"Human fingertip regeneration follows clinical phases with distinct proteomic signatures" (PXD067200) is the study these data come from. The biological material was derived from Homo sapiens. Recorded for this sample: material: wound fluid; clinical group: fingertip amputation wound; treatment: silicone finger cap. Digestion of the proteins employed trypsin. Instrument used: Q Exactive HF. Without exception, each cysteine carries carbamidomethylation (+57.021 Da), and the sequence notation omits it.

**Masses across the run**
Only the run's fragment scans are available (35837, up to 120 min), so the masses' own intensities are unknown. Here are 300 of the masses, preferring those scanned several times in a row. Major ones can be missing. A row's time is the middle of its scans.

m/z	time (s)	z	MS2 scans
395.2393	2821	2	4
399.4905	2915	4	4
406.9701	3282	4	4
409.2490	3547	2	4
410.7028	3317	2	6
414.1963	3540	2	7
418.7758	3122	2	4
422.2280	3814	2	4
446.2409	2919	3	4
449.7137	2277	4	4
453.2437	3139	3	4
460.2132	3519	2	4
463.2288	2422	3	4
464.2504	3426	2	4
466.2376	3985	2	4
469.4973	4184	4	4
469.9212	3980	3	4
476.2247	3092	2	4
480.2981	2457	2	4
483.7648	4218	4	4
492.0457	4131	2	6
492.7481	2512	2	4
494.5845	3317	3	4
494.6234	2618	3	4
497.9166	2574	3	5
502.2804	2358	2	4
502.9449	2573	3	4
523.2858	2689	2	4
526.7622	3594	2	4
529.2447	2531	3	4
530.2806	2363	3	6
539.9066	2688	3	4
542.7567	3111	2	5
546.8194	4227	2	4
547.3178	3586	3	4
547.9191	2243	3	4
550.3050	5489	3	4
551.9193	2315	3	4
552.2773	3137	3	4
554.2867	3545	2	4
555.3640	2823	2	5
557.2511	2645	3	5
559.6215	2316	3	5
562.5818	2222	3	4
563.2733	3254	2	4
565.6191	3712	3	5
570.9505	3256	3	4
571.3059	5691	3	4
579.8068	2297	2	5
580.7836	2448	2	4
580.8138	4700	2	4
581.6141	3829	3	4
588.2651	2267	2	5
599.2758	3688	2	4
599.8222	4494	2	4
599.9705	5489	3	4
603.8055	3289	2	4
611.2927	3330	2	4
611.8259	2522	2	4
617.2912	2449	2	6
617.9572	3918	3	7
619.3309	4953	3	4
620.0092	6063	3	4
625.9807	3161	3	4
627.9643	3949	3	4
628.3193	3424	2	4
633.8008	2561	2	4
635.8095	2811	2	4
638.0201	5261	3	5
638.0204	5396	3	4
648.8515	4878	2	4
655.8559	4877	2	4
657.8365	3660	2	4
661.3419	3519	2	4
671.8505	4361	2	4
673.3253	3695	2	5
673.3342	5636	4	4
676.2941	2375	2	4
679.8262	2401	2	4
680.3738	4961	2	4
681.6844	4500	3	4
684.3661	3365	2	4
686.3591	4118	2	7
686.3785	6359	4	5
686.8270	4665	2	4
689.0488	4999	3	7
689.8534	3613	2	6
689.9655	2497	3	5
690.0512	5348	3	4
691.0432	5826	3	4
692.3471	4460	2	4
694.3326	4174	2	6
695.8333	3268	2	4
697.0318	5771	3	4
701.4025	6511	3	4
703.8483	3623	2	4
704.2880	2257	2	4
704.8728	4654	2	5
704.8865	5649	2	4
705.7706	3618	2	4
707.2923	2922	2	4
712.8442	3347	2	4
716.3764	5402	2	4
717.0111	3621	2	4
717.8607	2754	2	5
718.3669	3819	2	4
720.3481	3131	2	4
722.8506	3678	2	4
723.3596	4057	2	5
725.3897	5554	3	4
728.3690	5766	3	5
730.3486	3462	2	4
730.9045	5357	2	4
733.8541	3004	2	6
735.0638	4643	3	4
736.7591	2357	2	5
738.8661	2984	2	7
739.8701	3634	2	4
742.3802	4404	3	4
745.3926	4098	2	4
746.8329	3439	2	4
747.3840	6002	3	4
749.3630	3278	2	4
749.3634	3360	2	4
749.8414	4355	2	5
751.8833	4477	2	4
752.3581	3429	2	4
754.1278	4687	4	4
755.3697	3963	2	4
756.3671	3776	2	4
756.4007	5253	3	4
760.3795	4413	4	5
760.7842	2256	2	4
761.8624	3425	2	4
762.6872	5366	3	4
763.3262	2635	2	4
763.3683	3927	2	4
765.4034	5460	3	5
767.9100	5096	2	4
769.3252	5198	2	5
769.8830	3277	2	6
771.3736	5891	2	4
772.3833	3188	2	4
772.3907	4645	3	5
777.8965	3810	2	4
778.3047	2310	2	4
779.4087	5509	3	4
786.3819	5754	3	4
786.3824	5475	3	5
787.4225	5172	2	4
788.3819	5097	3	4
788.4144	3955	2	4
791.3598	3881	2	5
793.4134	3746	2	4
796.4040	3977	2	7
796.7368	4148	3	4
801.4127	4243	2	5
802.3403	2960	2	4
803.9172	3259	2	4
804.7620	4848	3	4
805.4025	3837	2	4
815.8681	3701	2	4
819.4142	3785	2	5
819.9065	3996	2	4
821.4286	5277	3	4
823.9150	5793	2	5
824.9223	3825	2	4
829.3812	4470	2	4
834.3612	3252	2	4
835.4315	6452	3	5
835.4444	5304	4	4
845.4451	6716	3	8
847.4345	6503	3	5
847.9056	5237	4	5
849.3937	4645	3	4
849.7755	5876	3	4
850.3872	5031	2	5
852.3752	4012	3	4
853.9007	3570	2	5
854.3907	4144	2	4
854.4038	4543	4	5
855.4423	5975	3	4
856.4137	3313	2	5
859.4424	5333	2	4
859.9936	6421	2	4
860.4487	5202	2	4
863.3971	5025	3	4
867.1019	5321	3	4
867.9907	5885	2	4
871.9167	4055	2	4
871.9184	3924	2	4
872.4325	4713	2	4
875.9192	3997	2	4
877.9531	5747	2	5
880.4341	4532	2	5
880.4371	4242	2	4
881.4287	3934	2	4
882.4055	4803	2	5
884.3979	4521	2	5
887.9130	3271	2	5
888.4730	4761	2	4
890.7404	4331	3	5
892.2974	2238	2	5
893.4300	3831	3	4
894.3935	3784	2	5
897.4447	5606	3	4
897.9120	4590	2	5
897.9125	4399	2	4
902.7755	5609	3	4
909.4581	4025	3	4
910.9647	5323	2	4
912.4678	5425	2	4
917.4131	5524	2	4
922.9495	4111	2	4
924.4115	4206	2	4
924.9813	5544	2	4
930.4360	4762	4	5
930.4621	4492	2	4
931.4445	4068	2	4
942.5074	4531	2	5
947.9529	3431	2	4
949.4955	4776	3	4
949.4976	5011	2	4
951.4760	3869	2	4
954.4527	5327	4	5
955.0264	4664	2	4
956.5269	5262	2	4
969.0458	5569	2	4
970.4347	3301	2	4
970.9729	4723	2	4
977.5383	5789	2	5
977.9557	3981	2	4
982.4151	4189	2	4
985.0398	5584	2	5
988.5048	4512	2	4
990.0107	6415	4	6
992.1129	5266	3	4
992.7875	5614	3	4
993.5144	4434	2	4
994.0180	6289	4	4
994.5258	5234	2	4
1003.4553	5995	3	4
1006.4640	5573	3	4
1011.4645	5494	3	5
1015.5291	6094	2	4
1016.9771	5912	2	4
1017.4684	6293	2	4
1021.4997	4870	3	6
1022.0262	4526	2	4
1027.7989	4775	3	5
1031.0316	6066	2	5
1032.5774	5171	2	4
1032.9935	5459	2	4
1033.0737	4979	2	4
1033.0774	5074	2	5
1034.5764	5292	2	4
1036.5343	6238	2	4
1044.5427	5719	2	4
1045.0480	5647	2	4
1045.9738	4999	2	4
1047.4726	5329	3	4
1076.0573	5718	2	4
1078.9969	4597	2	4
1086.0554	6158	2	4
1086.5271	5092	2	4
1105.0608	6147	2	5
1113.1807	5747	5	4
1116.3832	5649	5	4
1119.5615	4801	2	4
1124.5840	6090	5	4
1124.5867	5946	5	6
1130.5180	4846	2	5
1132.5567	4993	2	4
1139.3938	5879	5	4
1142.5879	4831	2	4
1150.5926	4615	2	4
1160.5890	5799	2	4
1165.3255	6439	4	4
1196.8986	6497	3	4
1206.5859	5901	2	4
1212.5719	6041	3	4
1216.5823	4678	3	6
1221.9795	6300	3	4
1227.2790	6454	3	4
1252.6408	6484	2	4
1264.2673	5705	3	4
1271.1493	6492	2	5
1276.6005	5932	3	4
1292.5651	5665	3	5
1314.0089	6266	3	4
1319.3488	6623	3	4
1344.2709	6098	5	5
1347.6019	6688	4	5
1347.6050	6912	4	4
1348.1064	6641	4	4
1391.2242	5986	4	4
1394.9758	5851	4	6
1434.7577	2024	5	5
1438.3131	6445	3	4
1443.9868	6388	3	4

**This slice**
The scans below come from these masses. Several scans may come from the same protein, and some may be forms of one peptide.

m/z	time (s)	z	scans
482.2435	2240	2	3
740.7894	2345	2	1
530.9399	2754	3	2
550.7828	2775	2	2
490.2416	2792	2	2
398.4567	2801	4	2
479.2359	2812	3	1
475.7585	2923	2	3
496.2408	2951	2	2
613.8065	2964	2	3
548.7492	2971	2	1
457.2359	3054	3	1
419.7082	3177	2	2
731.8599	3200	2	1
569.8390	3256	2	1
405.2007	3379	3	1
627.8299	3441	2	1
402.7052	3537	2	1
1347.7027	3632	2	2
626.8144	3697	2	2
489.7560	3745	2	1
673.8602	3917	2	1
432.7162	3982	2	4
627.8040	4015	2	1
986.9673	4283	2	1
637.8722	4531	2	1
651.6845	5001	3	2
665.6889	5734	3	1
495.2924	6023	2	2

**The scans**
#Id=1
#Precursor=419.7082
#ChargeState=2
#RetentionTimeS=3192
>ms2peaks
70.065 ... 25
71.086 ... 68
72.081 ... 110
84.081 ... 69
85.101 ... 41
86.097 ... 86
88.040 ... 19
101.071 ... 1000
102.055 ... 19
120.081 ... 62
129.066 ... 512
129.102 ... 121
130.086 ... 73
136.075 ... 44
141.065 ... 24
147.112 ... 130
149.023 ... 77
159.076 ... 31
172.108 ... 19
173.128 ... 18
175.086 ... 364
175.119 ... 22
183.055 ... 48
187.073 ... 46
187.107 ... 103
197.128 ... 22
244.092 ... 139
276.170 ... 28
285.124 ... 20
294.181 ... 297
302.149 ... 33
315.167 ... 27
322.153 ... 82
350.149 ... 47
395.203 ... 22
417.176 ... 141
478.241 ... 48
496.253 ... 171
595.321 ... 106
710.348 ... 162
Matches: {"GADVW[Oxidation]FK": "90%"}
Peak assignments: 147.112: y1, 294.181: y2, 496.253: y3, 595.321: y4, 710.348: y5, 129.066: b2, 244.092: b3, 129.102: y1-H2O, 130.086: y1-NH3, 276.170: y2-H2O, 478.241: y3-H2O, 101.071: a2, 302.149: internal VW[Oxidation], 322.153: internal W[Oxidation]F-CO, 350.149: internal W[Oxidation]F, 417.176: internal DVW[Oxidation], 72.081: immonium V, 84.081: immonium K-NH3, 88.040: immonium D, 120.081: immonium F

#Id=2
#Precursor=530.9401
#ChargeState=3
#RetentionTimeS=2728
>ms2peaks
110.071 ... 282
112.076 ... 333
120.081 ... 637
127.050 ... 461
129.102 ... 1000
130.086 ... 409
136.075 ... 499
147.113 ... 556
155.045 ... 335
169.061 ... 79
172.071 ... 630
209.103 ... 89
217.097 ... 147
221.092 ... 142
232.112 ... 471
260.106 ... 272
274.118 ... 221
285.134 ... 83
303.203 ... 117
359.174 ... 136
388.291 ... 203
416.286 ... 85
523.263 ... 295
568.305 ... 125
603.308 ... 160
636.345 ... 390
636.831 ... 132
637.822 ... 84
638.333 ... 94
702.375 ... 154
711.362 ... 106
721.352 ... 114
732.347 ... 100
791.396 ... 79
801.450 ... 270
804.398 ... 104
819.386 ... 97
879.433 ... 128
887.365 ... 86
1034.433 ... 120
Matches: {"GNFHAVYRDDLK[Formyl]K": "85%"}
Peak assignments: 147.113: y1, 303.203: y2, 416.286: y3, 568.305: y9(2+), 636.831: y10(2+), 172.071: b2, 129.102: y1-H2O, 130.086: y1-NH3, 155.045: b2-NH3, 110.071: immonium H, 120.081: immonium F, 136.075: immonium Y

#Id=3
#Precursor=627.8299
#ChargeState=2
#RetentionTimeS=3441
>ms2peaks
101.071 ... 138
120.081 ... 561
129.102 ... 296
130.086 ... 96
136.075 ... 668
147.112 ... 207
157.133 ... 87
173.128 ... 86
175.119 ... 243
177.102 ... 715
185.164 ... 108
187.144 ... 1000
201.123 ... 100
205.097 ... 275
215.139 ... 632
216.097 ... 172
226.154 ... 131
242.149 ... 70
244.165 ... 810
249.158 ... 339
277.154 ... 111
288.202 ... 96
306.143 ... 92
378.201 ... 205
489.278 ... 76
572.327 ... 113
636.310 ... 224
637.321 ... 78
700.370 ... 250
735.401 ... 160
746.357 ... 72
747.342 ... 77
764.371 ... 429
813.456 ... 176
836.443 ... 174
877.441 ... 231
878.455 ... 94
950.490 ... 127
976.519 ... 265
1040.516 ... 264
Matches: {"TLYLQM[Oxidation]NSLR": "99%"}
Peak assignments: 175.119: y1, 288.202: y2, 489.278: y4, 636.310: y5, 764.371: y6, 1040.516: y8, 215.139: b2, 378.201: b3, 700.370: y6-CH4SO, 746.357: y6-H2O, 747.342: y6-NH3, 813.456: y7-CH4SO, 976.519: y8-CH4SO, 187.144: a2, 173.128: internal SL-CO, 201.123: internal SL, 242.149: internal LQ, 249.158: internal LY-CO, 277.154: internal LY, 101.071: immonium Q, 136.075: immonium Y

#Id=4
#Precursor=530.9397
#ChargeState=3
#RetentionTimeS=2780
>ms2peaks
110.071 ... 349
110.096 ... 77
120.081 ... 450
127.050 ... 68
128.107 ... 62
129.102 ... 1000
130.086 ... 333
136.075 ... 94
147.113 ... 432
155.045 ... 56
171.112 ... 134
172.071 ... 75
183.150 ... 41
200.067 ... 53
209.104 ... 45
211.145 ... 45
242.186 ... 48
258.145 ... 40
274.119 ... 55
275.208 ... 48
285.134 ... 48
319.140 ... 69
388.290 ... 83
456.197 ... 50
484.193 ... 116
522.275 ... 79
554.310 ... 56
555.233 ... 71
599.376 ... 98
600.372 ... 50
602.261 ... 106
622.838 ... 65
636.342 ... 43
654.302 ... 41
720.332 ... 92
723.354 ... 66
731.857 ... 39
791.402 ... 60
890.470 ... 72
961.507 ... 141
Matches: {"[Formyl]-GNFHAVYRDDLKK": "75%"}
Peak assignments: 147.113: y1, 275.208: y2, 388.290: y3, 554.310: y9(2+), 622.838: y10(2+), 200.067: b2, 484.193: b4, 555.233: b5, 654.302: b6, 602.261: b10(2+), 129.102: y1-H2O, 130.086: y1-NH3, 172.071: a2, 319.140: a3, 456.197: a4, 171.112: internal AV, 209.104: internal HA, 242.186: internal LK, 285.134: internal FH, 110.071: immonium H, 120.081: immonium F, 136.075: immonium Y

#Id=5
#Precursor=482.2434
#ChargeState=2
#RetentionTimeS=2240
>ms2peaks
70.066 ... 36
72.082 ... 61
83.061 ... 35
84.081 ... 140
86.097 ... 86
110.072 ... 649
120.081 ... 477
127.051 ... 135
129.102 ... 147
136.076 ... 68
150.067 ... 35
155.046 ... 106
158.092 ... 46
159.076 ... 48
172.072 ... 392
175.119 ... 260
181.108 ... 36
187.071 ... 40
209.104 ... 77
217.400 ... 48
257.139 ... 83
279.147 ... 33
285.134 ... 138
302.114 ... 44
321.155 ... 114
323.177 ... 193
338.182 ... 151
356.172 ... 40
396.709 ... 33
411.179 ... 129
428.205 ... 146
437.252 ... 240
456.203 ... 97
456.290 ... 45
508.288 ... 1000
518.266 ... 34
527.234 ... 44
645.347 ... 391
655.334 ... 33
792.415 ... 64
Matches: {"GNFHAVYR": "99%"}
Peak assignments: 175.119: y1, 338.182: y2, 437.252: y3, 508.288: y4, 645.347: y5, 323.177: y5(2+), 792.415: y6, 396.709: y6(2+), 172.072: b2, 456.203: b4, 527.234: b5, 158.092: y1-NH3, 321.155: y2-NH3, 155.046: b2-NH3, 302.114: b3-NH3, 428.205: a4, 181.108: internal HA-CO, 209.104: internal HA, 257.139: internal FH-CO, 285.134: internal FH, 356.172: internal FHA, 72.082: immonium V, 110.072: immonium H, 120.081: immonium F, 136.076: immonium Y

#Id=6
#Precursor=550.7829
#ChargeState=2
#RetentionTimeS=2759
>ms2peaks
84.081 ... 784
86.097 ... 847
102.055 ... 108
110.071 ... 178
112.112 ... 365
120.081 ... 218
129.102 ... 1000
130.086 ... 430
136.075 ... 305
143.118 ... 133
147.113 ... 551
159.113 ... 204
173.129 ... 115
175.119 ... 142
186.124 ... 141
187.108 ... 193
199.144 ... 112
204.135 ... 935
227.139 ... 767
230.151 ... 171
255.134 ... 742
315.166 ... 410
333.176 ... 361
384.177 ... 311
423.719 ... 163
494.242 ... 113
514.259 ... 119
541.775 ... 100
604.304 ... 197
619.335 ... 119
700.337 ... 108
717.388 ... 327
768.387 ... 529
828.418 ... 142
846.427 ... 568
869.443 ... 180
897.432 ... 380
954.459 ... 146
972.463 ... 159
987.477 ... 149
Matches: no reliable match

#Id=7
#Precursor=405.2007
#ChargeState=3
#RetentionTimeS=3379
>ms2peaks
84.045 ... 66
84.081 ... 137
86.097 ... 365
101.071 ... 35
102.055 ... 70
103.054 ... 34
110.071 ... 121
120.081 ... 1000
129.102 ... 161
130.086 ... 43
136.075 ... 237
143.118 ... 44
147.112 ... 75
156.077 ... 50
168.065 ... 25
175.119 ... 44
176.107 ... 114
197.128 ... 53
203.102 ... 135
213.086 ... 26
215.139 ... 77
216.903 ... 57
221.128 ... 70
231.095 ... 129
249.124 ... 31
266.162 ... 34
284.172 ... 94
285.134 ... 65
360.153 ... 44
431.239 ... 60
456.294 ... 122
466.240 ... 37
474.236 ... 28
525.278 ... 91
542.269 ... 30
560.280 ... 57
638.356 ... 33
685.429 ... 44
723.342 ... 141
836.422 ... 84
Matches: {"FTEIYEFHK": "99%"}
Peak assignments: 147.112: y1, 284.172: y2, 431.239: y3, 560.280: y4, 723.342: y5, 836.422: y6, 249.124: b2, 129.102: y1-H2O, 130.086: y1-NH3, 266.162: y2-H2O, 542.269: y4-H2O, 474.236: y7-H2O(2+), 360.153: b3-H2O, 221.128: a2, 203.102: internal TE-CO, 213.086: internal TE-H2O, 231.095: internal TE, 285.134: internal FH, 84.045: immonium E-H2O, 84.081: immonium K-NH3, 86.097: immonium L/I, 102.055: immonium E, 110.071: immonium H, 120.081: immonium F, 136.075: immonium Y

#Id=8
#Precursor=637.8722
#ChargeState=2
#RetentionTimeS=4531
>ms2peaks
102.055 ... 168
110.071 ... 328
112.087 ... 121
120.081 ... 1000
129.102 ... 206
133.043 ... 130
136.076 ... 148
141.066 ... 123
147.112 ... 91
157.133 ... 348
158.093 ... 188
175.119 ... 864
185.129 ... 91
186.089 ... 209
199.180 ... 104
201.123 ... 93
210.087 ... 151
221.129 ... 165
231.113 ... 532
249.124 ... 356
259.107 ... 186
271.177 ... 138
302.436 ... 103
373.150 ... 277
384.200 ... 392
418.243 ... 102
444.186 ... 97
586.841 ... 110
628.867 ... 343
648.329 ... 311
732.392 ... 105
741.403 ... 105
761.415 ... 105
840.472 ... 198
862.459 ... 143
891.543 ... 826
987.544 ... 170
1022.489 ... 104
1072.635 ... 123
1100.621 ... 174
Matches: {"[Acetyl]-ANRPFLVFIR": "55%"}
Peak assignments: 175.119: y1, 891.543: y7, 384.200: b3, 741.403: b6, 840.472: b7, 987.544: b8, 1100.621: b9, 158.093: y1-NH3, 271.177: y2-NH3, 418.243: y3-NH3, 210.087: b2-H2O, 1072.635: a9, 628.867: p-H2O(2+), 112.087: immonium R-NH3, 120.081: immonium F

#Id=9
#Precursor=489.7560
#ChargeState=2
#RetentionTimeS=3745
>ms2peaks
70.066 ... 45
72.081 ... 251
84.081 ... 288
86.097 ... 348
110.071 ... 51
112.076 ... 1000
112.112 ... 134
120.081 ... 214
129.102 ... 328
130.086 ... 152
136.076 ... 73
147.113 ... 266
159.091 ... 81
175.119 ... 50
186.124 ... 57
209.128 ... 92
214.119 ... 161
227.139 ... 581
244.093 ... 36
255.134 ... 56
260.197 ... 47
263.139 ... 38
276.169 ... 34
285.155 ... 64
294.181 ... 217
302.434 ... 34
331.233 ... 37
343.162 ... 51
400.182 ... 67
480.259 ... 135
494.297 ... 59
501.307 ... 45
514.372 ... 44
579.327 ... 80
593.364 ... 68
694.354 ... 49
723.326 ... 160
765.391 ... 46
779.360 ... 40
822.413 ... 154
Matches: {"K[Formyl]GADVWFK": "70%", "[Formyl]-KGADVWFK": "20%"}
The peaks do not settle the modification site.
Peak assignments (top candidate): 147.113: y1, 294.181: y2, 480.259: y3, 579.327: y4, 694.354: y5, 765.391: y6, 822.413: y7, 214.119: b2, 285.155: b3, 400.182: b4, 130.086: y1-NH3, 276.169: y2-H2O, 129.102: a1, 186.124: a2, 244.093: internal GAD, 343.162: internal GADV, 72.081: immonium V, 84.081: immonium K-NH3, 120.081: immonium F, 159.091: immonium W

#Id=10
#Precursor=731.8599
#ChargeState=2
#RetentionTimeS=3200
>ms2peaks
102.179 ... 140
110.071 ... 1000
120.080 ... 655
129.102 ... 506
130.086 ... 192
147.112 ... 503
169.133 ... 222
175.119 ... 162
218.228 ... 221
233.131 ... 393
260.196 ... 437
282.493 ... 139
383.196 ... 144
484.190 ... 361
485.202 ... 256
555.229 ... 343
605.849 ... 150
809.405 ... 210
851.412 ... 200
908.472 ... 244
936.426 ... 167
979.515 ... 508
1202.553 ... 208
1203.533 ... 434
Matches: {"[Formyl]-GNFHAVYRDDLK": "30%"}
Peak assignments: 147.112: y1, 260.196: y2, 809.405: y6, 908.472: y7, 979.515: y8, 484.190: b4, 555.229: b5, 129.102: y1-H2O, 130.086: y1-NH3, 110.071: immonium H, 120.080: immonium F

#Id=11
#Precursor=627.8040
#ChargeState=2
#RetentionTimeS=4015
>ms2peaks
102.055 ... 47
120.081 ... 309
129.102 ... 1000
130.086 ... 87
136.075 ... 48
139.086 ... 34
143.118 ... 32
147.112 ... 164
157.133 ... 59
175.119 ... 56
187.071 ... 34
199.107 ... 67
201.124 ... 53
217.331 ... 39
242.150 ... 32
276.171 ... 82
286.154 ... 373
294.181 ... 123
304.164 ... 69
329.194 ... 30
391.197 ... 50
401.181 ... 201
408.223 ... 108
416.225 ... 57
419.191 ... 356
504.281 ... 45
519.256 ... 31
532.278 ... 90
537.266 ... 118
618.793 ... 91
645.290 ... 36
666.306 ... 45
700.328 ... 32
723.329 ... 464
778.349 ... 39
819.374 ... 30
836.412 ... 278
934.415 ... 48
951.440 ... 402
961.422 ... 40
Matches: {"[Formyl]-FKDLGEENFK": "85%"}
Peak assignments: 147.112: y1, 294.181: y2, 408.223: y3, 537.266: y4, 666.306: y5, 723.329: y6, 836.412: y7, 951.440: y8, 304.164: b2, 419.191: b3, 532.278: b4, 961.422: b8, 129.102: y1-H2O, 130.086: y1-NH3, 519.256: y4-H2O, 934.415: y8-NH3, 286.154: b2-H2O, 401.181: b3-H2O, 700.328: b6-H2O, 276.171: a2, 391.197: a3, 504.281: a4, 618.793: p-H2O(2+), 187.071: internal GE, 102.055: immonium E, 120.081: immonium F

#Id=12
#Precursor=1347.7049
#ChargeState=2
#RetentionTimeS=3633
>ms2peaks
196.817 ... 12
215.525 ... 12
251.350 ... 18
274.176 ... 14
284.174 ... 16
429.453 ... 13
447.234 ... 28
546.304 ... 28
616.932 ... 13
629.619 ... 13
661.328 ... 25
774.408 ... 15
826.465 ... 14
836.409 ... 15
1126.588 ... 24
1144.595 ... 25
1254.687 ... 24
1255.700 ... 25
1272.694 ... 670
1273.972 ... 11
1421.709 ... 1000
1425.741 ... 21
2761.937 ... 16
Matches: no reliable match

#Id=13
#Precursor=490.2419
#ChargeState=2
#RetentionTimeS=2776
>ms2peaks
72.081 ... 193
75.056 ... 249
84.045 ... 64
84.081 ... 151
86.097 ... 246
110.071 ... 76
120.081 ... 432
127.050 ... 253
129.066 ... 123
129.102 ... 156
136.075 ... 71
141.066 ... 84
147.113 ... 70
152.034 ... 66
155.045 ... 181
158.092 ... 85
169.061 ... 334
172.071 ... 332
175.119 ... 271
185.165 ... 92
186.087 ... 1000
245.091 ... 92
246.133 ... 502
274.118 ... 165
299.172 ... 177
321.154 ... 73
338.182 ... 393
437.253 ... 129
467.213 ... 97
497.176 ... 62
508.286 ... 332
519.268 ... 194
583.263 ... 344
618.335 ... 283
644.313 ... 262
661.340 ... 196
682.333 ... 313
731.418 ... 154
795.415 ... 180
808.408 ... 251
Compared with scan 5, the neutral mass is about 16.00 Da heavier. Recurring here: that scan's b2, y1, y2, y3 and y4. Shifted by that mass: that scan's y5 to 661.340, y6 to 808.408.
Matches: {"GNFH[Oxidation]AVYR": "90%"}
Peak assignments: 175.119: y1, 338.182: y2, 437.253: y3, 508.286: y4, 661.340: y5, 808.408: y6, 172.071: b2, 158.092: y1-NH3, 321.154: y2-NH3, 246.133: y4-NH3(2+), 644.313: y5-NH3, 155.045: b2-NH3, 72.081: immonium V, 110.071: immonium H, 120.081: immonium F, 136.075: immonium Y

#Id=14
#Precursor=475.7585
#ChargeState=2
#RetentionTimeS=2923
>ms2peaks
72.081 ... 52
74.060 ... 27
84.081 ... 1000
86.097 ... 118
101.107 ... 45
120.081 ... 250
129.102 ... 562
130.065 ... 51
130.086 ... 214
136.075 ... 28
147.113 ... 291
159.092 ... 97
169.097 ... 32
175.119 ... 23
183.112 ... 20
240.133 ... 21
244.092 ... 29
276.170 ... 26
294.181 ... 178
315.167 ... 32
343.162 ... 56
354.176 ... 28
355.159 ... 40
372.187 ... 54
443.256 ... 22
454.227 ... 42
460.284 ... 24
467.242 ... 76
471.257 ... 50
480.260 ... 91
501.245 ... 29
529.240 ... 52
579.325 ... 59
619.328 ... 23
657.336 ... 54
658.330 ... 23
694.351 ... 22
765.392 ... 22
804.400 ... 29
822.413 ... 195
Matches: {"KGADVWFK": "99%"}
Peak assignments: 147.113: y1, 294.181: y2, 480.260: y3, 579.325: y4, 694.351: y5, 765.392: y6, 822.413: y7, 372.187: b4, 471.257: b5, 657.336: b6, 804.400: b7, 129.102: y1-H2O, 130.086: y1-NH3, 276.170: y2-H2O, 169.097: b2-NH3, 240.133: b3-NH3, 354.176: b4-H2O, 355.159: b4-NH3, 454.227: b5-NH3, 101.107: a1, 467.242: p-NH3(2+), 244.092: internal GAD, 343.162: internal GADV, 72.081: immonium V, 84.081: immonium K-NH3, 120.081: immonium F, 159.092: immonium W

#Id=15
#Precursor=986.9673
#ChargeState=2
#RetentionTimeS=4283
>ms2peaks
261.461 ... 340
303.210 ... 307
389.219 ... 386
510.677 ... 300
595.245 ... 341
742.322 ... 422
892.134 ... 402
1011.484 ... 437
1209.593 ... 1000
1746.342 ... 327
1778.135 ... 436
Matches: {"LFQQSCPTGLVFSNSCK": "90%"}
Peak assignments: 595.245: y5, 742.322: y6, 1011.484: y9, 1209.593: y11, 389.219: b3

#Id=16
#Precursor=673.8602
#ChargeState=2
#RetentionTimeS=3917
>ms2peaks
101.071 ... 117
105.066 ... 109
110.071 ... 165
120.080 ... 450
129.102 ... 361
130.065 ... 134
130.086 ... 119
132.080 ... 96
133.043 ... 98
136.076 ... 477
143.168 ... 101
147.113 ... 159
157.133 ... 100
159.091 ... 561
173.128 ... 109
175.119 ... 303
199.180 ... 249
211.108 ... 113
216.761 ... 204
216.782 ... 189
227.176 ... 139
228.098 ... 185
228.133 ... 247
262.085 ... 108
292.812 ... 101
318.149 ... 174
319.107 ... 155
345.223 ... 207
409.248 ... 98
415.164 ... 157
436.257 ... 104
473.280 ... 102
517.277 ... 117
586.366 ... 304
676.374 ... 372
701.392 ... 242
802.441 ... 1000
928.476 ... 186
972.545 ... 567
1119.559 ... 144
Matches: {"LNM[Oxidation]GITDLQGLR": "99%"}
Peak assignments: 175.119: y1, 345.223: y3, 473.280: y4, 586.366: y5, 701.392: y6, 802.441: y7, 972.545: y9, 228.133: b2, 211.108: b2-NH3, 415.164: b4-NH3, 318.149: internal M[Oxidation]GI, 319.107: internal NM[Oxidation]G, 101.071: immonium Q

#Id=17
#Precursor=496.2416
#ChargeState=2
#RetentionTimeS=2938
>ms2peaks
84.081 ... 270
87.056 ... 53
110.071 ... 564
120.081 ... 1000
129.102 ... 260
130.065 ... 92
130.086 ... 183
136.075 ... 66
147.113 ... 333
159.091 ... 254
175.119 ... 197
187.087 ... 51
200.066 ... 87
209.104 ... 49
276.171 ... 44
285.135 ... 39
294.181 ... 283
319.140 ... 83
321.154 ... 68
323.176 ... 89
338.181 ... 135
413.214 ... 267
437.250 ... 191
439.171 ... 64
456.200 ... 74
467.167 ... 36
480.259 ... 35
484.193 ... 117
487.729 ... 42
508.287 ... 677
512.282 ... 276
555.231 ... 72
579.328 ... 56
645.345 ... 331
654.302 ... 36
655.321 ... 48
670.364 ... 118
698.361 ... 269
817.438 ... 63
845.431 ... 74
Compared with scan 5, the neutral mass is about 28.00 Da heavier. Recurring here: that scan's y1, y2, y3, y4, y5 and y5(2+). Shifted by that mass: scan 5's b2 to 200.066, b4 to 484.193, b5 to 555.231.
Matches: {"[Formyl]-GNFHAVYR": "85%"}
Peak assignments: 175.119: y1, 338.181: y2, 437.250: y3, 508.287: y4, 645.345: y5, 323.176: y5(2+), 200.066: b2, 484.193: b4, 555.231: b5, 654.302: b6, 321.154: y2-NH3, 467.167: b4-NH3, 319.140: a3, 456.200: a4, 487.729: p-NH3(2+), 209.104: internal HA, 285.135: internal FH, 87.056: immonium N, 110.071: immonium H, 120.081: immonium F, 136.075: immonium Y

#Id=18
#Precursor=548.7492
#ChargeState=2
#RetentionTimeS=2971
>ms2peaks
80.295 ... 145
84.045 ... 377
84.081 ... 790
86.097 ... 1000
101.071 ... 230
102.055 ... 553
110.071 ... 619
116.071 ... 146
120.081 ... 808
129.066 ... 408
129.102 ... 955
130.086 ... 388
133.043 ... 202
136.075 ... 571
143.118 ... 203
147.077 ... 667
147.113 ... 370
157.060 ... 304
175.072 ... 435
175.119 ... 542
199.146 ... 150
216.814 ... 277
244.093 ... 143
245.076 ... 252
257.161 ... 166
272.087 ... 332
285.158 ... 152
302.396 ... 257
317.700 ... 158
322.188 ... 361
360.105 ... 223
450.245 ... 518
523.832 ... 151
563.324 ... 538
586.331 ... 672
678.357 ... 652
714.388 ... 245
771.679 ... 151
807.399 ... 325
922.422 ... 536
Matches: {"SSDEDIQFR": "99%"}
Peak assignments: 175.119: y1, 322.188: y2, 450.245: y3, 563.324: y4, 678.357: y5, 807.399: y6, 922.422: y7, 175.072: b2, 157.060: b2-H2O, 272.087: b3-H2O, 147.077: a2, 245.076: internal DE, 360.105: internal DED, 84.045: immonium E-H2O, 86.097: immonium L/I, 101.071: immonium Q, 102.055: immonium E, 120.081: immonium F

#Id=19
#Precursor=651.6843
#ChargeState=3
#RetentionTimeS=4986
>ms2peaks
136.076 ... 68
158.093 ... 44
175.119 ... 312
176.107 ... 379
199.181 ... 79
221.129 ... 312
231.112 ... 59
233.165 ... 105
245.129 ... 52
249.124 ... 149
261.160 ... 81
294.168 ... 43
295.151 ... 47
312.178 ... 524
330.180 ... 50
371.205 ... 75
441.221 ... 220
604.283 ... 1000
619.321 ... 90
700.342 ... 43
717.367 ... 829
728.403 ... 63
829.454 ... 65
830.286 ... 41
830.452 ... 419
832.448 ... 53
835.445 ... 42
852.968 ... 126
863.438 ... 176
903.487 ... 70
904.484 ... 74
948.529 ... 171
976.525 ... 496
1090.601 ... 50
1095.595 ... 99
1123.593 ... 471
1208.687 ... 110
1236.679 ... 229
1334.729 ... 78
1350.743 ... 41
Matches: {"FTVDRPFLFLIYEHR": "99%"}
Peak assignments: 175.119: y1, 312.178: y2, 441.221: y3, 604.283: y4, 717.367: y5, 830.452: y6, 1090.601: y8, 1334.729: y10, 852.968: y13(2+), 903.487: y14(2+), 249.124: b2, 619.321: b5, 863.438: b7, 976.525: b8, 1123.593: b9, 1236.679: b10, 158.093: y1-NH3, 294.168: y2-H2O, 295.151: y2-NH3, 700.342: y5-NH3, 231.112: b2-H2O, 330.180: b3-H2O, 221.129: a2, 835.445: a7, 948.529: a8, 1095.595: a9, 1208.687: a10, 233.165: internal FL-CO, 245.129: internal PF, 261.160: internal FL, 371.205: internal VDR, 136.076: immonium Y

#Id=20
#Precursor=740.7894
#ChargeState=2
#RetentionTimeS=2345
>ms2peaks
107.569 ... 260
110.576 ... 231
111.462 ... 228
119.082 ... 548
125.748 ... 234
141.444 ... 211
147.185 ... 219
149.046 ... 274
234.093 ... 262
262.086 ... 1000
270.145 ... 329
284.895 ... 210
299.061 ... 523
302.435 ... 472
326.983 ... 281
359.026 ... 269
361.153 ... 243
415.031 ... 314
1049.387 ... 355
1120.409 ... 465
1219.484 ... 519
Matches: {"TCVAD[Dehydrated]ESAENCDK": "15%", "TCVADESAENCD[Dehydrated]K": "15%"}
The peaks do not settle the modification site.
Peak assignments (top candidate): 1049.387: y9, 1120.409: y10, 1219.484: y11, 262.086: b2, 361.153: b3, 234.093: a2

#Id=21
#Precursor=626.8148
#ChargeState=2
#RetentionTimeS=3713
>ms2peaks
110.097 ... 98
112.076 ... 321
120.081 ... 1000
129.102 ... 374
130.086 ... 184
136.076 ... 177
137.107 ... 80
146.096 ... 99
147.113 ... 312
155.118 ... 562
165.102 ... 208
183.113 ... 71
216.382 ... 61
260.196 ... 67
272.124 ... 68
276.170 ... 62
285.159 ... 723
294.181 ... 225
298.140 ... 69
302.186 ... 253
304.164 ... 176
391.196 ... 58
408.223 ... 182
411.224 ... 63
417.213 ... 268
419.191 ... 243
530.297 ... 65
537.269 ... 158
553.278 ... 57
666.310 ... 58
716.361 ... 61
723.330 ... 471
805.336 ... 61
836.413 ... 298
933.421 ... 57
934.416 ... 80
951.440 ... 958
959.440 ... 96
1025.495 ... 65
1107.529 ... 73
Relative to scan 11, this peptide measures about 1.98 Da lighter. The peaks in common include scan 11's y1, y2, y3, y4, y5, y6, y7 and y8. Shifted by that mass: scan 11's b2 to 302.186, b3 to 417.213, b4 to 530.297, b8 to 959.440.
Matches: {"[Delta:H(2)C(2)]-FKDLGEENFK": "85%"}
Peak assignments: 147.113: y1, 294.181: y2, 408.223: y3, 537.269: y4, 666.310: y5, 723.330: y6, 836.413: y7, 951.440: y8, 302.186: b2, 417.213: b3, 530.297: b4, 716.361: b6, 959.440: b8, 129.102: y1-H2O, 130.086: y1-NH3, 276.170: y2-H2O, 391.196: y3-NH3, 934.416: y8-NH3, 285.159: b2-NH3, 146.096: a1, 120.081: immonium F

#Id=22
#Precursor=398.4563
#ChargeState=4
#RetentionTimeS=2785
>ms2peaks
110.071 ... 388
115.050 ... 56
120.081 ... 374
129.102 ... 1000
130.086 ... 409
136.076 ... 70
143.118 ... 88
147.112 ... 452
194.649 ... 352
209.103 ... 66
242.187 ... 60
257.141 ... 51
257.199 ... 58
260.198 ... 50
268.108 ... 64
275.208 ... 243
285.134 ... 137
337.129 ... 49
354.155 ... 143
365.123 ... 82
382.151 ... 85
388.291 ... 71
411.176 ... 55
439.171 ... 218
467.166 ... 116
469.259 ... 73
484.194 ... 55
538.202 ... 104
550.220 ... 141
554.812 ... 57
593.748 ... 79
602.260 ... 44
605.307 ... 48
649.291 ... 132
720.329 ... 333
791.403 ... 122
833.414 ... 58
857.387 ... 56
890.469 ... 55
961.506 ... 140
Matches: {"[Formyl]-GNFHAVYRDDLKK": "35%"}
Peak assignments: 147.112: y1, 275.208: y2, 388.291: y3, 194.649: y3(2+), 469.259: y7(2+), 484.194: b4, 602.260: b10(2+), 129.102: y1-H2O, 130.086: y1-NH3, 257.199: y2-H2O, 467.166: b4-NH3, 538.202: b5-NH3, 593.748: b10-NH3(2+), 209.103: internal HA, 242.187: internal LK, 257.141: internal FH-CO, 285.134: internal FH, 110.071: immonium H, 120.081: immonium F, 136.076: immonium Y

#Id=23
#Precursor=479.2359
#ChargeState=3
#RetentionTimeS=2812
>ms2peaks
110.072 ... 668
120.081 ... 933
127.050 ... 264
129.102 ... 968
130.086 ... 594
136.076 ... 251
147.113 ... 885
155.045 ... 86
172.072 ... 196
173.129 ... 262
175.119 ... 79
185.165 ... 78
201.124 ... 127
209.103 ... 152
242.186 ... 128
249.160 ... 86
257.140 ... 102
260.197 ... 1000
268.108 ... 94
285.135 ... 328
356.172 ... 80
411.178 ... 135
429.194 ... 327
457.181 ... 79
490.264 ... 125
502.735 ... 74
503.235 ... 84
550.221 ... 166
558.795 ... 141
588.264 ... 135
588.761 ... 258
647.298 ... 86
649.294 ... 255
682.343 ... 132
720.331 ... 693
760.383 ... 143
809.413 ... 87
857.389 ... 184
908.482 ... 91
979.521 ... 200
Matches: {"GN[Deamidated]FHAVYRDDLK": "60%"}
Peak assignments: 147.113: y1, 260.197: y2, 809.413: y6, 908.482: y7, 979.521: y8, 490.264: y8(2+), 558.795: y9(2+), 457.181: b4, 588.761: b10(2+), 129.102: y1-H2O, 130.086: y1-NH3, 242.186: y2-H2O, 155.045: b2-H2O, 209.103: internal HA, 257.140: internal FH-CO, 285.135: internal FH, 356.172: internal FHA, 110.072: immonium H, 120.081: immonium F, 136.076: immonium Y

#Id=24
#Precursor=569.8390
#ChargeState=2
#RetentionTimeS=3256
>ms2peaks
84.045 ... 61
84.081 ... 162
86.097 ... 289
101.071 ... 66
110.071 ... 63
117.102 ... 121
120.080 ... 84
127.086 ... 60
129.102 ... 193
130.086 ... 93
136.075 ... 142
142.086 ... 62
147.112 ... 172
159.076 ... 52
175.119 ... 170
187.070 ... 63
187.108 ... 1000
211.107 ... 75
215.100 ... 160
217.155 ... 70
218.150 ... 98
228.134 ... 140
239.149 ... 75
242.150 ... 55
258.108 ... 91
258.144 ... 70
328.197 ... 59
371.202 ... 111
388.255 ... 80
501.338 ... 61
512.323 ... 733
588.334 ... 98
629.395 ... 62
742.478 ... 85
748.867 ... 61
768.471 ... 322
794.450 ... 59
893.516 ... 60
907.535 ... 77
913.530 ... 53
Matches: {"DVRPNVILGR": "99%"}
Peak assignments: 175.119: y1, 768.471: y7, 512.323: y9(2+), 215.100: b2, 371.202: b3, 794.450: b7, 907.535: b8, 328.197: y3-NH3, 187.108: a2, 86.097: immonium L/I

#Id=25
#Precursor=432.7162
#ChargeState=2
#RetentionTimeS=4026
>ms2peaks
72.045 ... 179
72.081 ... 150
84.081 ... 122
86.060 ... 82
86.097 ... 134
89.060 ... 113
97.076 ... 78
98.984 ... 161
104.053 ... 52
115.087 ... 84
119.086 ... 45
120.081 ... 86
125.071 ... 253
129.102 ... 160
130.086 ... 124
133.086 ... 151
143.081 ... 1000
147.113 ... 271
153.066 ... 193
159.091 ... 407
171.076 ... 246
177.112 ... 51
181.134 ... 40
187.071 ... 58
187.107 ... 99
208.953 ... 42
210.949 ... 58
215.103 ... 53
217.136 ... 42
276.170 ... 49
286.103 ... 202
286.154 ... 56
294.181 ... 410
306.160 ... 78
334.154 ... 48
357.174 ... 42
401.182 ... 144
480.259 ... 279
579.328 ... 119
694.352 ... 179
Relative to scan 14, this peptide measures about 86.08 Da lighter. Recurring here: that scan's y1, y2, y3, y4 and y5. Moved by the same mass: scan 14's b4 to 286.103 (b3 here).
Matches: {"[Acetyl]-GADVWFK": "85%"}
Peak assignments: 147.113: y1, 294.181: y2, 480.259: y3, 579.328: y4, 694.352: y5, 171.076: b2, 286.103: b3, 129.102: y1-H2O, 130.086: y1-NH3, 276.170: y2-H2O, 153.066: b2-H2O, 72.045: a1, 143.081: a2, 187.071: internal AD, 187.107: internal DV-CO, 215.103: internal DV, 286.154: internal VW, 306.160: internal WF-CO, 334.154: internal WF, 401.182: internal DVW, 72.081: immonium V, 84.081: immonium K-NH3, 120.081: immonium F, 159.091: immonium W

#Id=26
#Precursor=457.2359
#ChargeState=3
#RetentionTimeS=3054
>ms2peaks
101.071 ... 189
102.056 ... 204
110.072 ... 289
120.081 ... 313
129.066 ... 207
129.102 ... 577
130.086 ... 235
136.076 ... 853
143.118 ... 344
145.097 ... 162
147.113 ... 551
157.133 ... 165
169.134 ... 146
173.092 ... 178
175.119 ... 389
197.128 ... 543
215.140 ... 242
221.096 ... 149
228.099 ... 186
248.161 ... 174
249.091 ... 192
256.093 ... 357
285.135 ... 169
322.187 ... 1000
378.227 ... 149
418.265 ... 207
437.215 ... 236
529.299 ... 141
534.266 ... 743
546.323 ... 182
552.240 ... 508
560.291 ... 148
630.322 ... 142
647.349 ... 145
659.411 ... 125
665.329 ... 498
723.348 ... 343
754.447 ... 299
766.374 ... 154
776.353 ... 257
Relative to scan 7, the neutral mass is about 156.11 Da heavier. Recurring here: that scan's y1, y4 and y5.
Matches: {"RFTEIYEFHK": "90%"}
Peak assignments: 147.113: y1, 560.291: y4, 723.348: y5, 534.266: b4, 647.349: b5, 129.102: y1-H2O, 130.086: y1-NH3, 630.322: b5-NH3, 102.056: immonium E, 110.072: immonium H, 120.081: immonium F, 136.076: immonium Y

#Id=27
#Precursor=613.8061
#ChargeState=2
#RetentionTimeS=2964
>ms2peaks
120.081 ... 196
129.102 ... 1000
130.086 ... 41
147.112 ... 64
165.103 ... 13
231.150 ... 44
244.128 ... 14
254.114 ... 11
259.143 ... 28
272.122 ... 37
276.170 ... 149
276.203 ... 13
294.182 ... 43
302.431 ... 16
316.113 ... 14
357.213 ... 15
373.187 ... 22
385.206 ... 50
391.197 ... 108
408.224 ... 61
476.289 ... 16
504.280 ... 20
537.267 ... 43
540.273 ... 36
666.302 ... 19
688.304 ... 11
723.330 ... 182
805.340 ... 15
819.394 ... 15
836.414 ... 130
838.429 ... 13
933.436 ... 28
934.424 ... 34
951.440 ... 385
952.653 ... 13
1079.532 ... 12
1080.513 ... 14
Relative to scan 21, the neutral mass is about 26.02 Da lighter. Shared peaks include scan 21's y1, y2, y3, y4, y5, y6, y7 and y8. Shifted by that mass: scan 21's b2 to 276.170, b3 to 391.197, b4 to 504.280, b8 to 933.436.
Matches: {"FKDLGEENFK": "99%"}
Peak assignments: 147.112: y1, 294.182: y2, 408.224: y3, 537.267: y4, 666.302: y5, 723.330: y6, 836.414: y7, 951.440: y8, 1079.532: y9, 540.273: y9(2+), 276.170: b2, 391.197: b3, 504.280: b4, 819.394: b7, 933.436: b8, 1080.513: b9, 129.102: y1-H2O, 130.086: y1-NH3, 934.424: y8-NH3, 259.143: b2-NH3, 373.187: b3-H2O, 476.289: a4, 244.128: internal KD, 316.113: internal GEE, 357.213: internal KDL, 120.081: immonium F

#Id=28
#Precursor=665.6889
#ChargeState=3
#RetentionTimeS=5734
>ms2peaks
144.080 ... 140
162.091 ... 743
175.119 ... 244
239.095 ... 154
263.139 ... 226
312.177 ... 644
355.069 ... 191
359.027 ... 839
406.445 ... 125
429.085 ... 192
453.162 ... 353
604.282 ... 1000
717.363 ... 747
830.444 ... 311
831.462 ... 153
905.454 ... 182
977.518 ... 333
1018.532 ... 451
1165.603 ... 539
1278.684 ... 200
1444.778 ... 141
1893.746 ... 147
Relative to scan 19, the neutral mass is about 42.01 Da heavier. Shared peaks include scan 19's y1, y2, y4, y5 and y6. Moved by the same mass: scan 19's b7 to 905.454, b8 to 1018.532, b9 to 1165.603, b10 to 1278.684.
Matches: {"[Acetyl]-FTVDRPFLFLIYEHR": "65%"}
Peak assignments: 175.119: y1, 312.177: y2, 604.282: y4, 717.363: y5, 830.444: y6, 977.518: y7, 905.454: b7, 1018.532: b8, 1165.603: b9, 1278.684: b10, 162.091: a1, 263.139: a2

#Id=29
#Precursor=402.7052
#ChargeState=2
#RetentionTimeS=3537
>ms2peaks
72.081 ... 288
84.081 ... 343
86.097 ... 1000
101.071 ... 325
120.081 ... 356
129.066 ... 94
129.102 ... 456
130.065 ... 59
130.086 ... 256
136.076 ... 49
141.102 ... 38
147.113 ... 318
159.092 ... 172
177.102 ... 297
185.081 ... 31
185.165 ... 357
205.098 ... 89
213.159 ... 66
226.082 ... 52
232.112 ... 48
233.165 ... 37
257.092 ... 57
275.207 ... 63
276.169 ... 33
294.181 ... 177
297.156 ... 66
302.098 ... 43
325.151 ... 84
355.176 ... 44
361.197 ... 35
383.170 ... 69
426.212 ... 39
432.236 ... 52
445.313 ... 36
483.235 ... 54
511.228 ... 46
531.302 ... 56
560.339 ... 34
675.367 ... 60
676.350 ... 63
Against scan 1, this peptide measures about 34.01 Da lighter. Recurring here: that scan's b2, y1 and y2. Moved by the same mass: scan 1's y5 to 676.350.
Matches: {"GAD[Dehydrated]VWFK": "90%"}
Peak assignments: 147.113: y1, 294.181: y2, 676.350: y5, 129.066: b2, 226.082: b3, 325.151: b4, 511.228: b5, 129.102: y1-H2O, 130.086: y1-NH3, 276.169: y2-H2O, 101.071: a2, 297.156: a4, 483.235: a5, 383.170: internal D[Dehydrated]VW, 72.081: immonium V, 84.081: immonium K-NH3, 120.081: immonium F, 159.092: immonium W

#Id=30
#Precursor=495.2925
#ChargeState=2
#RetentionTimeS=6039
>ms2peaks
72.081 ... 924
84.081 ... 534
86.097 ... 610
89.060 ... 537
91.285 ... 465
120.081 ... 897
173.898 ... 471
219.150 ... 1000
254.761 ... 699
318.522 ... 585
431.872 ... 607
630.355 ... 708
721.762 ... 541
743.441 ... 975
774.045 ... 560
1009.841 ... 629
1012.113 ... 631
Matches: none found

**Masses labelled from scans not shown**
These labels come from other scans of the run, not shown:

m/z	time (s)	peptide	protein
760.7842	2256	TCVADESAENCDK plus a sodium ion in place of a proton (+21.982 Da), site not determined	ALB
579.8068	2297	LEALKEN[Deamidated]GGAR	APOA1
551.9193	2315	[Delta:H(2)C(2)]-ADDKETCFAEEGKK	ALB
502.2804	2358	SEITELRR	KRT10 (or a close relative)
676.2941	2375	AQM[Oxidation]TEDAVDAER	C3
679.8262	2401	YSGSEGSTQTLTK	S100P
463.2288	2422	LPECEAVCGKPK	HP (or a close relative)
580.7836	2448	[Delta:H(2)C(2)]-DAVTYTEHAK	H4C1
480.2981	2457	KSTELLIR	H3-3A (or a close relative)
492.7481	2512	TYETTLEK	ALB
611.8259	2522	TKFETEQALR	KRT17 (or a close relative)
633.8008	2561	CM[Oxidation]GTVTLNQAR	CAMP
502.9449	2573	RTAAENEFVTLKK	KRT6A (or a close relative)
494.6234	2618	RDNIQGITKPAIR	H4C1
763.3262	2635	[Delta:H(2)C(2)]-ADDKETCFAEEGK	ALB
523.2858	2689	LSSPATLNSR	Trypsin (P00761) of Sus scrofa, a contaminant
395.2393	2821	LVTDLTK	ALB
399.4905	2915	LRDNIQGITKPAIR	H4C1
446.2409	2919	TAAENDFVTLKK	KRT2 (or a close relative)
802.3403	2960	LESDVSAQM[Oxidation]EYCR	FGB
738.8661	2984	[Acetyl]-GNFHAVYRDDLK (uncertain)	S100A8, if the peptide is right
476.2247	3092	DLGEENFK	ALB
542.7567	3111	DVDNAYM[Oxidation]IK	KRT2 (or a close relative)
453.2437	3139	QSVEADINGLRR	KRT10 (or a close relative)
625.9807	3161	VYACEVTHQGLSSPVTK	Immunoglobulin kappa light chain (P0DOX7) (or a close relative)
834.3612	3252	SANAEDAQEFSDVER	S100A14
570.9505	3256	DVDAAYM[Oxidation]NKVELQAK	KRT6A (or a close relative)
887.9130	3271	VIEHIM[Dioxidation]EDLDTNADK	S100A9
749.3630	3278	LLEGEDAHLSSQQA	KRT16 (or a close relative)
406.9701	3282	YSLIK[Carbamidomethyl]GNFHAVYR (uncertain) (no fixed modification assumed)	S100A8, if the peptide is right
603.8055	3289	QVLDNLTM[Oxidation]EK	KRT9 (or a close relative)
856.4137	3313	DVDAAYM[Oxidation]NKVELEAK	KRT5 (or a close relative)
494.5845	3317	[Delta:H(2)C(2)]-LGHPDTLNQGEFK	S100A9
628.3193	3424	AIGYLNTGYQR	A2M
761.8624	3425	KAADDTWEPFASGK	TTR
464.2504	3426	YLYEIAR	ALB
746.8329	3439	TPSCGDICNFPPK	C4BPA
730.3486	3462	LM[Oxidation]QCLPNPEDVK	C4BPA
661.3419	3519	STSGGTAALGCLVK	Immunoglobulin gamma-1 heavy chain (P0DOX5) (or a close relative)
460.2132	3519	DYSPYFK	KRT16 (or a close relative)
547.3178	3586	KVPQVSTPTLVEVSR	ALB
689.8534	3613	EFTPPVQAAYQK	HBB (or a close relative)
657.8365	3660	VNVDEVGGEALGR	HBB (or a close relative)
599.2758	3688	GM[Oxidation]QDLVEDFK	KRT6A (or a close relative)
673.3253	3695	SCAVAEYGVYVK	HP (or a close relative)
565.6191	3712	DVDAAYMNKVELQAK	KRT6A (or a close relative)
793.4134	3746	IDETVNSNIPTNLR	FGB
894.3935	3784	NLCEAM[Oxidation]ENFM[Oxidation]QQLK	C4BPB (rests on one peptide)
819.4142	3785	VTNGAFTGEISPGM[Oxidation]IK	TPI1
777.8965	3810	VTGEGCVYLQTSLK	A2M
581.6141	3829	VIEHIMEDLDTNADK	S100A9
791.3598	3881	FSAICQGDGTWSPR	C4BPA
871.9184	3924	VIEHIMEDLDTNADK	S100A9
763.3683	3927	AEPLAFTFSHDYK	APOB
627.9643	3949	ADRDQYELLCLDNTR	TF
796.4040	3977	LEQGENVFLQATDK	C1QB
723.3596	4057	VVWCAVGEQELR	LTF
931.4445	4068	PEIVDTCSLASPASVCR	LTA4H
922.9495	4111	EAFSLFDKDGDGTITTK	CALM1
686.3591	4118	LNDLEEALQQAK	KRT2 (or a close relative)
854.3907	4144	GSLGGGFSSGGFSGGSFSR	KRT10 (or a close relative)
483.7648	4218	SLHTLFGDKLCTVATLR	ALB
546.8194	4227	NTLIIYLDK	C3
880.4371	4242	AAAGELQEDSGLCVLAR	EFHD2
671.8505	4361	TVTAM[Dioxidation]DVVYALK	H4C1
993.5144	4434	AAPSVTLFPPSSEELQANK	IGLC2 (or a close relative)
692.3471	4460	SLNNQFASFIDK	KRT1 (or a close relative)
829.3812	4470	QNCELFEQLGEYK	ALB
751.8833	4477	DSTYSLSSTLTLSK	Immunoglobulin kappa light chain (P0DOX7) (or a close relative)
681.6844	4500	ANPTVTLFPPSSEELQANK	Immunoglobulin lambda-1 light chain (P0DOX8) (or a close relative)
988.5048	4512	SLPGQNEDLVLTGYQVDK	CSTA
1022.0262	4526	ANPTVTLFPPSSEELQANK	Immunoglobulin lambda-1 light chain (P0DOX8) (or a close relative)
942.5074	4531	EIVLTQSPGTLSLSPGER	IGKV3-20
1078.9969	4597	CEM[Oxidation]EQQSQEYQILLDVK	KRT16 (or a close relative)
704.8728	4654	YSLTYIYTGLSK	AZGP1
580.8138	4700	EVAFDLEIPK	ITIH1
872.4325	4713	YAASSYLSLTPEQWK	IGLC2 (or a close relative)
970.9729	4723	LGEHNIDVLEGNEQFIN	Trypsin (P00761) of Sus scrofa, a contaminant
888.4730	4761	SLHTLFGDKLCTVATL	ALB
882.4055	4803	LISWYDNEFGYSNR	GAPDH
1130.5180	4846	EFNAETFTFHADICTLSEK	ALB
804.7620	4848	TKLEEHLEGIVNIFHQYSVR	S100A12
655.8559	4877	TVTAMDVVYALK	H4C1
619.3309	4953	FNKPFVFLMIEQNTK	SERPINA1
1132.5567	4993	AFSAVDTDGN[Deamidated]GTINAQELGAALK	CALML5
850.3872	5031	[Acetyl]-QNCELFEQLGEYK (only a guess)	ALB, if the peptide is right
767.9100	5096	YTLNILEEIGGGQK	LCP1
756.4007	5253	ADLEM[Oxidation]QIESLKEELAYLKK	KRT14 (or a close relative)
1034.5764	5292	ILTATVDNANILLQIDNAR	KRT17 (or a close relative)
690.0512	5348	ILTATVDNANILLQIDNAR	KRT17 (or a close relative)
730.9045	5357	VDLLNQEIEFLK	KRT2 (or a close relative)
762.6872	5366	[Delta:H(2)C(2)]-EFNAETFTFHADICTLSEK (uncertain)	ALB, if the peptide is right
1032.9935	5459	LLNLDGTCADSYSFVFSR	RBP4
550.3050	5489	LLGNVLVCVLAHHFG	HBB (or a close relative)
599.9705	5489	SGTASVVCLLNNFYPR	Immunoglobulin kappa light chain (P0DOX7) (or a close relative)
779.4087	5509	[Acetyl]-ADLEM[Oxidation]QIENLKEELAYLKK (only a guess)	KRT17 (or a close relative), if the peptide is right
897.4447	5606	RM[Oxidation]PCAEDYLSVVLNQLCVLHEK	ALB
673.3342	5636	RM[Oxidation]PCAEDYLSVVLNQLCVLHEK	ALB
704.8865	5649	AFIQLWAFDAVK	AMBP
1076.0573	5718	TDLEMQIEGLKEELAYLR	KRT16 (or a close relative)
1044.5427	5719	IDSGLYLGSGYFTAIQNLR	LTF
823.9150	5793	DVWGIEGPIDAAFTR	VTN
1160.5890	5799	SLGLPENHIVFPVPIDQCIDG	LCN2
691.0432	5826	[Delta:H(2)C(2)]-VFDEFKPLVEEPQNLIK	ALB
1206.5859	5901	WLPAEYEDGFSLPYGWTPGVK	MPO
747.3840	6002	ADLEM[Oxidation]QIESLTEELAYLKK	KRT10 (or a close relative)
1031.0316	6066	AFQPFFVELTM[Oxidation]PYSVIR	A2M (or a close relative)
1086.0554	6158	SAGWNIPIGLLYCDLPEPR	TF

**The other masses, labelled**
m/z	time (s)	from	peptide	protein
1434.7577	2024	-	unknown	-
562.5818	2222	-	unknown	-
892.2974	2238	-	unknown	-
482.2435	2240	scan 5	GNFHAVYR	S100A8
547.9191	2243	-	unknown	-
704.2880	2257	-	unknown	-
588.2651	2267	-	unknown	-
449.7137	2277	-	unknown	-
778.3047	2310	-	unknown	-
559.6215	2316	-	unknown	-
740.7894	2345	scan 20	TCVAD[Dehydrated]ESAENCDK (only a guess)	ALB, if the peptide is right
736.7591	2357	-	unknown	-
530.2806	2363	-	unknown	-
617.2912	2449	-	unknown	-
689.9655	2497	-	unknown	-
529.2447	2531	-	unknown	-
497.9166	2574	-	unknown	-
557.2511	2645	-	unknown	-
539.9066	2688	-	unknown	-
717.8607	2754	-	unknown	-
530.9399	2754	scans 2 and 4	GNFHAVYRDDLK[Formyl]K	S100A8
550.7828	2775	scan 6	unknown	-
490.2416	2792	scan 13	GNFH[Oxidation]AVYR	S100A8
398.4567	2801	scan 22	[Formyl]-GNFHAVYRDDLKK (only a guess)	S100A8, if the peptide is right
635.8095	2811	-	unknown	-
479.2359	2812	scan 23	GN[Deamidated]FHAVYRDDLK (uncertain)	S100A8, if the peptide is right
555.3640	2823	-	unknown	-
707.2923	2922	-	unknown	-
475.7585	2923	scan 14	KGADVWFK	S100A8
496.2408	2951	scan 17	[Formyl]-GNFHAVYR	S100A8
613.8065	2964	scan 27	FKDLGEENFK	ALB
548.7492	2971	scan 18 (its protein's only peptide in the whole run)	SSDEDIQFR	HADHA (rests on one peptide)
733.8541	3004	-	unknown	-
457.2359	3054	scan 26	RFTEIYEFHK	NCF1 (or a close relative)
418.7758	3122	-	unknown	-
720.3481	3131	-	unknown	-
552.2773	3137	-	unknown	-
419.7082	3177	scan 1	GADVW[Oxidation]FK	S100A8
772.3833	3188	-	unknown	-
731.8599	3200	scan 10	[Formyl]-GNFHAVYRDDLK (only a guess)	S100A8, if the peptide is right
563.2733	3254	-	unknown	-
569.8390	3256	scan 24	DVRPNVILGR	DSC1
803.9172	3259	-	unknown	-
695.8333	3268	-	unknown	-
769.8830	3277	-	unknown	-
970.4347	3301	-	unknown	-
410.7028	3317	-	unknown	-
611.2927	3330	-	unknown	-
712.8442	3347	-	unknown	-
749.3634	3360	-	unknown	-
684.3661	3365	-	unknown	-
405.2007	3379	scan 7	FTEIYEFHK	NCF1 (or a close relative)
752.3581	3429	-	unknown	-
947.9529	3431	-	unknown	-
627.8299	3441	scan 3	TLYLQM[Oxidation]NSLR	IGHV3-30-3 (or a close relative)
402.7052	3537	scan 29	GAD[Dehydrated]VWFK	S100A8
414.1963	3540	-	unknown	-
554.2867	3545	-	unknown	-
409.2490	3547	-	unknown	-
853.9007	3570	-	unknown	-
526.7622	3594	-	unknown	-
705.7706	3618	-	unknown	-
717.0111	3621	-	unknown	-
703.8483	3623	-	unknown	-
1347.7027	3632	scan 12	unknown	-
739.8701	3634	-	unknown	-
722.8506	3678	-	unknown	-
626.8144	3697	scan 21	[Delta:H(2)C(2)]-FKDLGEENFK	ALB
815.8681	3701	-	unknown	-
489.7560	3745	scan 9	K[Formyl]GADVWFK (site uncertain)	S100A8
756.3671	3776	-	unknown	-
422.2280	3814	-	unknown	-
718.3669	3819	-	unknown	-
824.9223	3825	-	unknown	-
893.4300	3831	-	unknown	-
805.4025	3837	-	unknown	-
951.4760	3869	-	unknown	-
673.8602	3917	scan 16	LNM[Oxidation]GITDLQGLR	C4A (or a close relative)
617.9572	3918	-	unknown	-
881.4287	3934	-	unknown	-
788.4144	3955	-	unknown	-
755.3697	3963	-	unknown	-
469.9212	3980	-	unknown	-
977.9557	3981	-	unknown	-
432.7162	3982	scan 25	[Acetyl]-GADVWFK	S100A8
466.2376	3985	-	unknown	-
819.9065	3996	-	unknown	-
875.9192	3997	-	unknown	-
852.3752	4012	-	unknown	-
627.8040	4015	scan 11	[Formyl]-FKDLGEENFK	ALB
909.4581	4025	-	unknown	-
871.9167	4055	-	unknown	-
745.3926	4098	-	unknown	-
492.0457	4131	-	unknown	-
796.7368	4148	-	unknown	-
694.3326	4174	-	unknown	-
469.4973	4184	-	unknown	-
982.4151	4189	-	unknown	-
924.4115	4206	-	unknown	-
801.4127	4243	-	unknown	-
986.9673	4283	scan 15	LFQQSCPTGLVFSNSCK	CHIT1
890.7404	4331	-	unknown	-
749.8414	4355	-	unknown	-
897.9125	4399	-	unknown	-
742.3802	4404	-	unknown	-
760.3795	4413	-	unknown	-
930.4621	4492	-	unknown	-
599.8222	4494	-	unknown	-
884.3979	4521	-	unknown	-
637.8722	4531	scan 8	[Acetyl]-ANRPFLVFIR (uncertain)	SERPINC1, if the peptide is right
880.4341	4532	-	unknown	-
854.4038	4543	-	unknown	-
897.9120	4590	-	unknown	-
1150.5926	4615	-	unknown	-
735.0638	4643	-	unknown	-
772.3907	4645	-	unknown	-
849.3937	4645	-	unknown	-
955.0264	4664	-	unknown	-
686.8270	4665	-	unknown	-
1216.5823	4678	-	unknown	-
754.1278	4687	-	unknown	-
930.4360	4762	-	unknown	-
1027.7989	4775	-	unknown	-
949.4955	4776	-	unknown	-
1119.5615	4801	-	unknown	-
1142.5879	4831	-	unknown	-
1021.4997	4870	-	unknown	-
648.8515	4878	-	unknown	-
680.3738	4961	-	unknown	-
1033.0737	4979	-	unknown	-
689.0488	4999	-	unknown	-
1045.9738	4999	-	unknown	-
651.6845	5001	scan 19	FTVDRPFLFLIYEHR	SERPIND1
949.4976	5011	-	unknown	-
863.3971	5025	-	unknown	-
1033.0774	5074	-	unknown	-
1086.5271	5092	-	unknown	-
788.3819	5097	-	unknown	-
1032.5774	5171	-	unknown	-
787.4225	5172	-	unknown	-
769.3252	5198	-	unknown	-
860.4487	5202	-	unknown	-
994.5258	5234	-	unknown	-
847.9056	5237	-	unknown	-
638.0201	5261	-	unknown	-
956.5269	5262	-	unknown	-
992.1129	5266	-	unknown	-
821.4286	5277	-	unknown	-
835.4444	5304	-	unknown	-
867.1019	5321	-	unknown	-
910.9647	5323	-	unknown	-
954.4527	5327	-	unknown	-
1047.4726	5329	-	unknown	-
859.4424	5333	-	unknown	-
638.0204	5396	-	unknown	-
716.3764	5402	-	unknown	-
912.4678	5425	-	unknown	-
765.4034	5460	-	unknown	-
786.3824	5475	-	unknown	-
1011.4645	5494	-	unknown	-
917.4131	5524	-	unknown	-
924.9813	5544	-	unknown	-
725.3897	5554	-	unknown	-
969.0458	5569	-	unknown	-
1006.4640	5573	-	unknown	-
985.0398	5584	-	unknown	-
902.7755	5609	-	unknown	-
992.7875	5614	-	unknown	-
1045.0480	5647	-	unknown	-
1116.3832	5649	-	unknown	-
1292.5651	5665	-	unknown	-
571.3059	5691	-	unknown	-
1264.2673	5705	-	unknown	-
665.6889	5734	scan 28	[Acetyl]-FTVDRPFLFLIYEHR (uncertain)	SERPIND1, if the peptide is right
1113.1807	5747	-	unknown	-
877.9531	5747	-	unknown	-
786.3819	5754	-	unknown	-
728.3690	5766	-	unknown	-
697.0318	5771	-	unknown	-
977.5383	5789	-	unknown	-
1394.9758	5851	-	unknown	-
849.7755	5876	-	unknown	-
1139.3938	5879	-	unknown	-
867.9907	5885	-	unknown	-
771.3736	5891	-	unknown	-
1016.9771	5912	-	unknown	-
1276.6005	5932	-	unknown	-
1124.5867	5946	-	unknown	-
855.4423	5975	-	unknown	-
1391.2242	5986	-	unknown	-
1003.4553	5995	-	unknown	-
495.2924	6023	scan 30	unknown	-
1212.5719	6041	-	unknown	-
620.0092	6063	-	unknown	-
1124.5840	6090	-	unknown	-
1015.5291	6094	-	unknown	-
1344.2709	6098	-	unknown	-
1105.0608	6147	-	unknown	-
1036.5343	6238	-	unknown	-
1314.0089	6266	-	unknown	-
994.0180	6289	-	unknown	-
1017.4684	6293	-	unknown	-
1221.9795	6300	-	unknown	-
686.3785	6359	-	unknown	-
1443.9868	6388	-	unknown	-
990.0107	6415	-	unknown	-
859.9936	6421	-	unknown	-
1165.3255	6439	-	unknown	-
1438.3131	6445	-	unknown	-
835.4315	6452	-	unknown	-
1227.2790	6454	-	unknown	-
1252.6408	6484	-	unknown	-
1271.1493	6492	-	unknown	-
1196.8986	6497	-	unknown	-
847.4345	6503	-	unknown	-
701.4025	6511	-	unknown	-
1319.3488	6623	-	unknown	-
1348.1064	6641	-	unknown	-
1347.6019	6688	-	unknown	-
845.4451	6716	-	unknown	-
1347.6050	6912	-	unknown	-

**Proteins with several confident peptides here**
- Scans 1, 2, 5, 9, 13, 14, 17, 25 and 29: 4 peptides of Protein S100-A8 (S100A8, P05109). These scans cover residues 24-36 and 49-56 of its 93 residues. Scans 4, 10, 22 and 23 may belong here too.
- Scans 7 and 26: 2 peptides of Neutrophil cytosol factor 1 (NCF1, P14598). These scans cover residues 43-52 of its 390 residues. Each could also come from a close relative.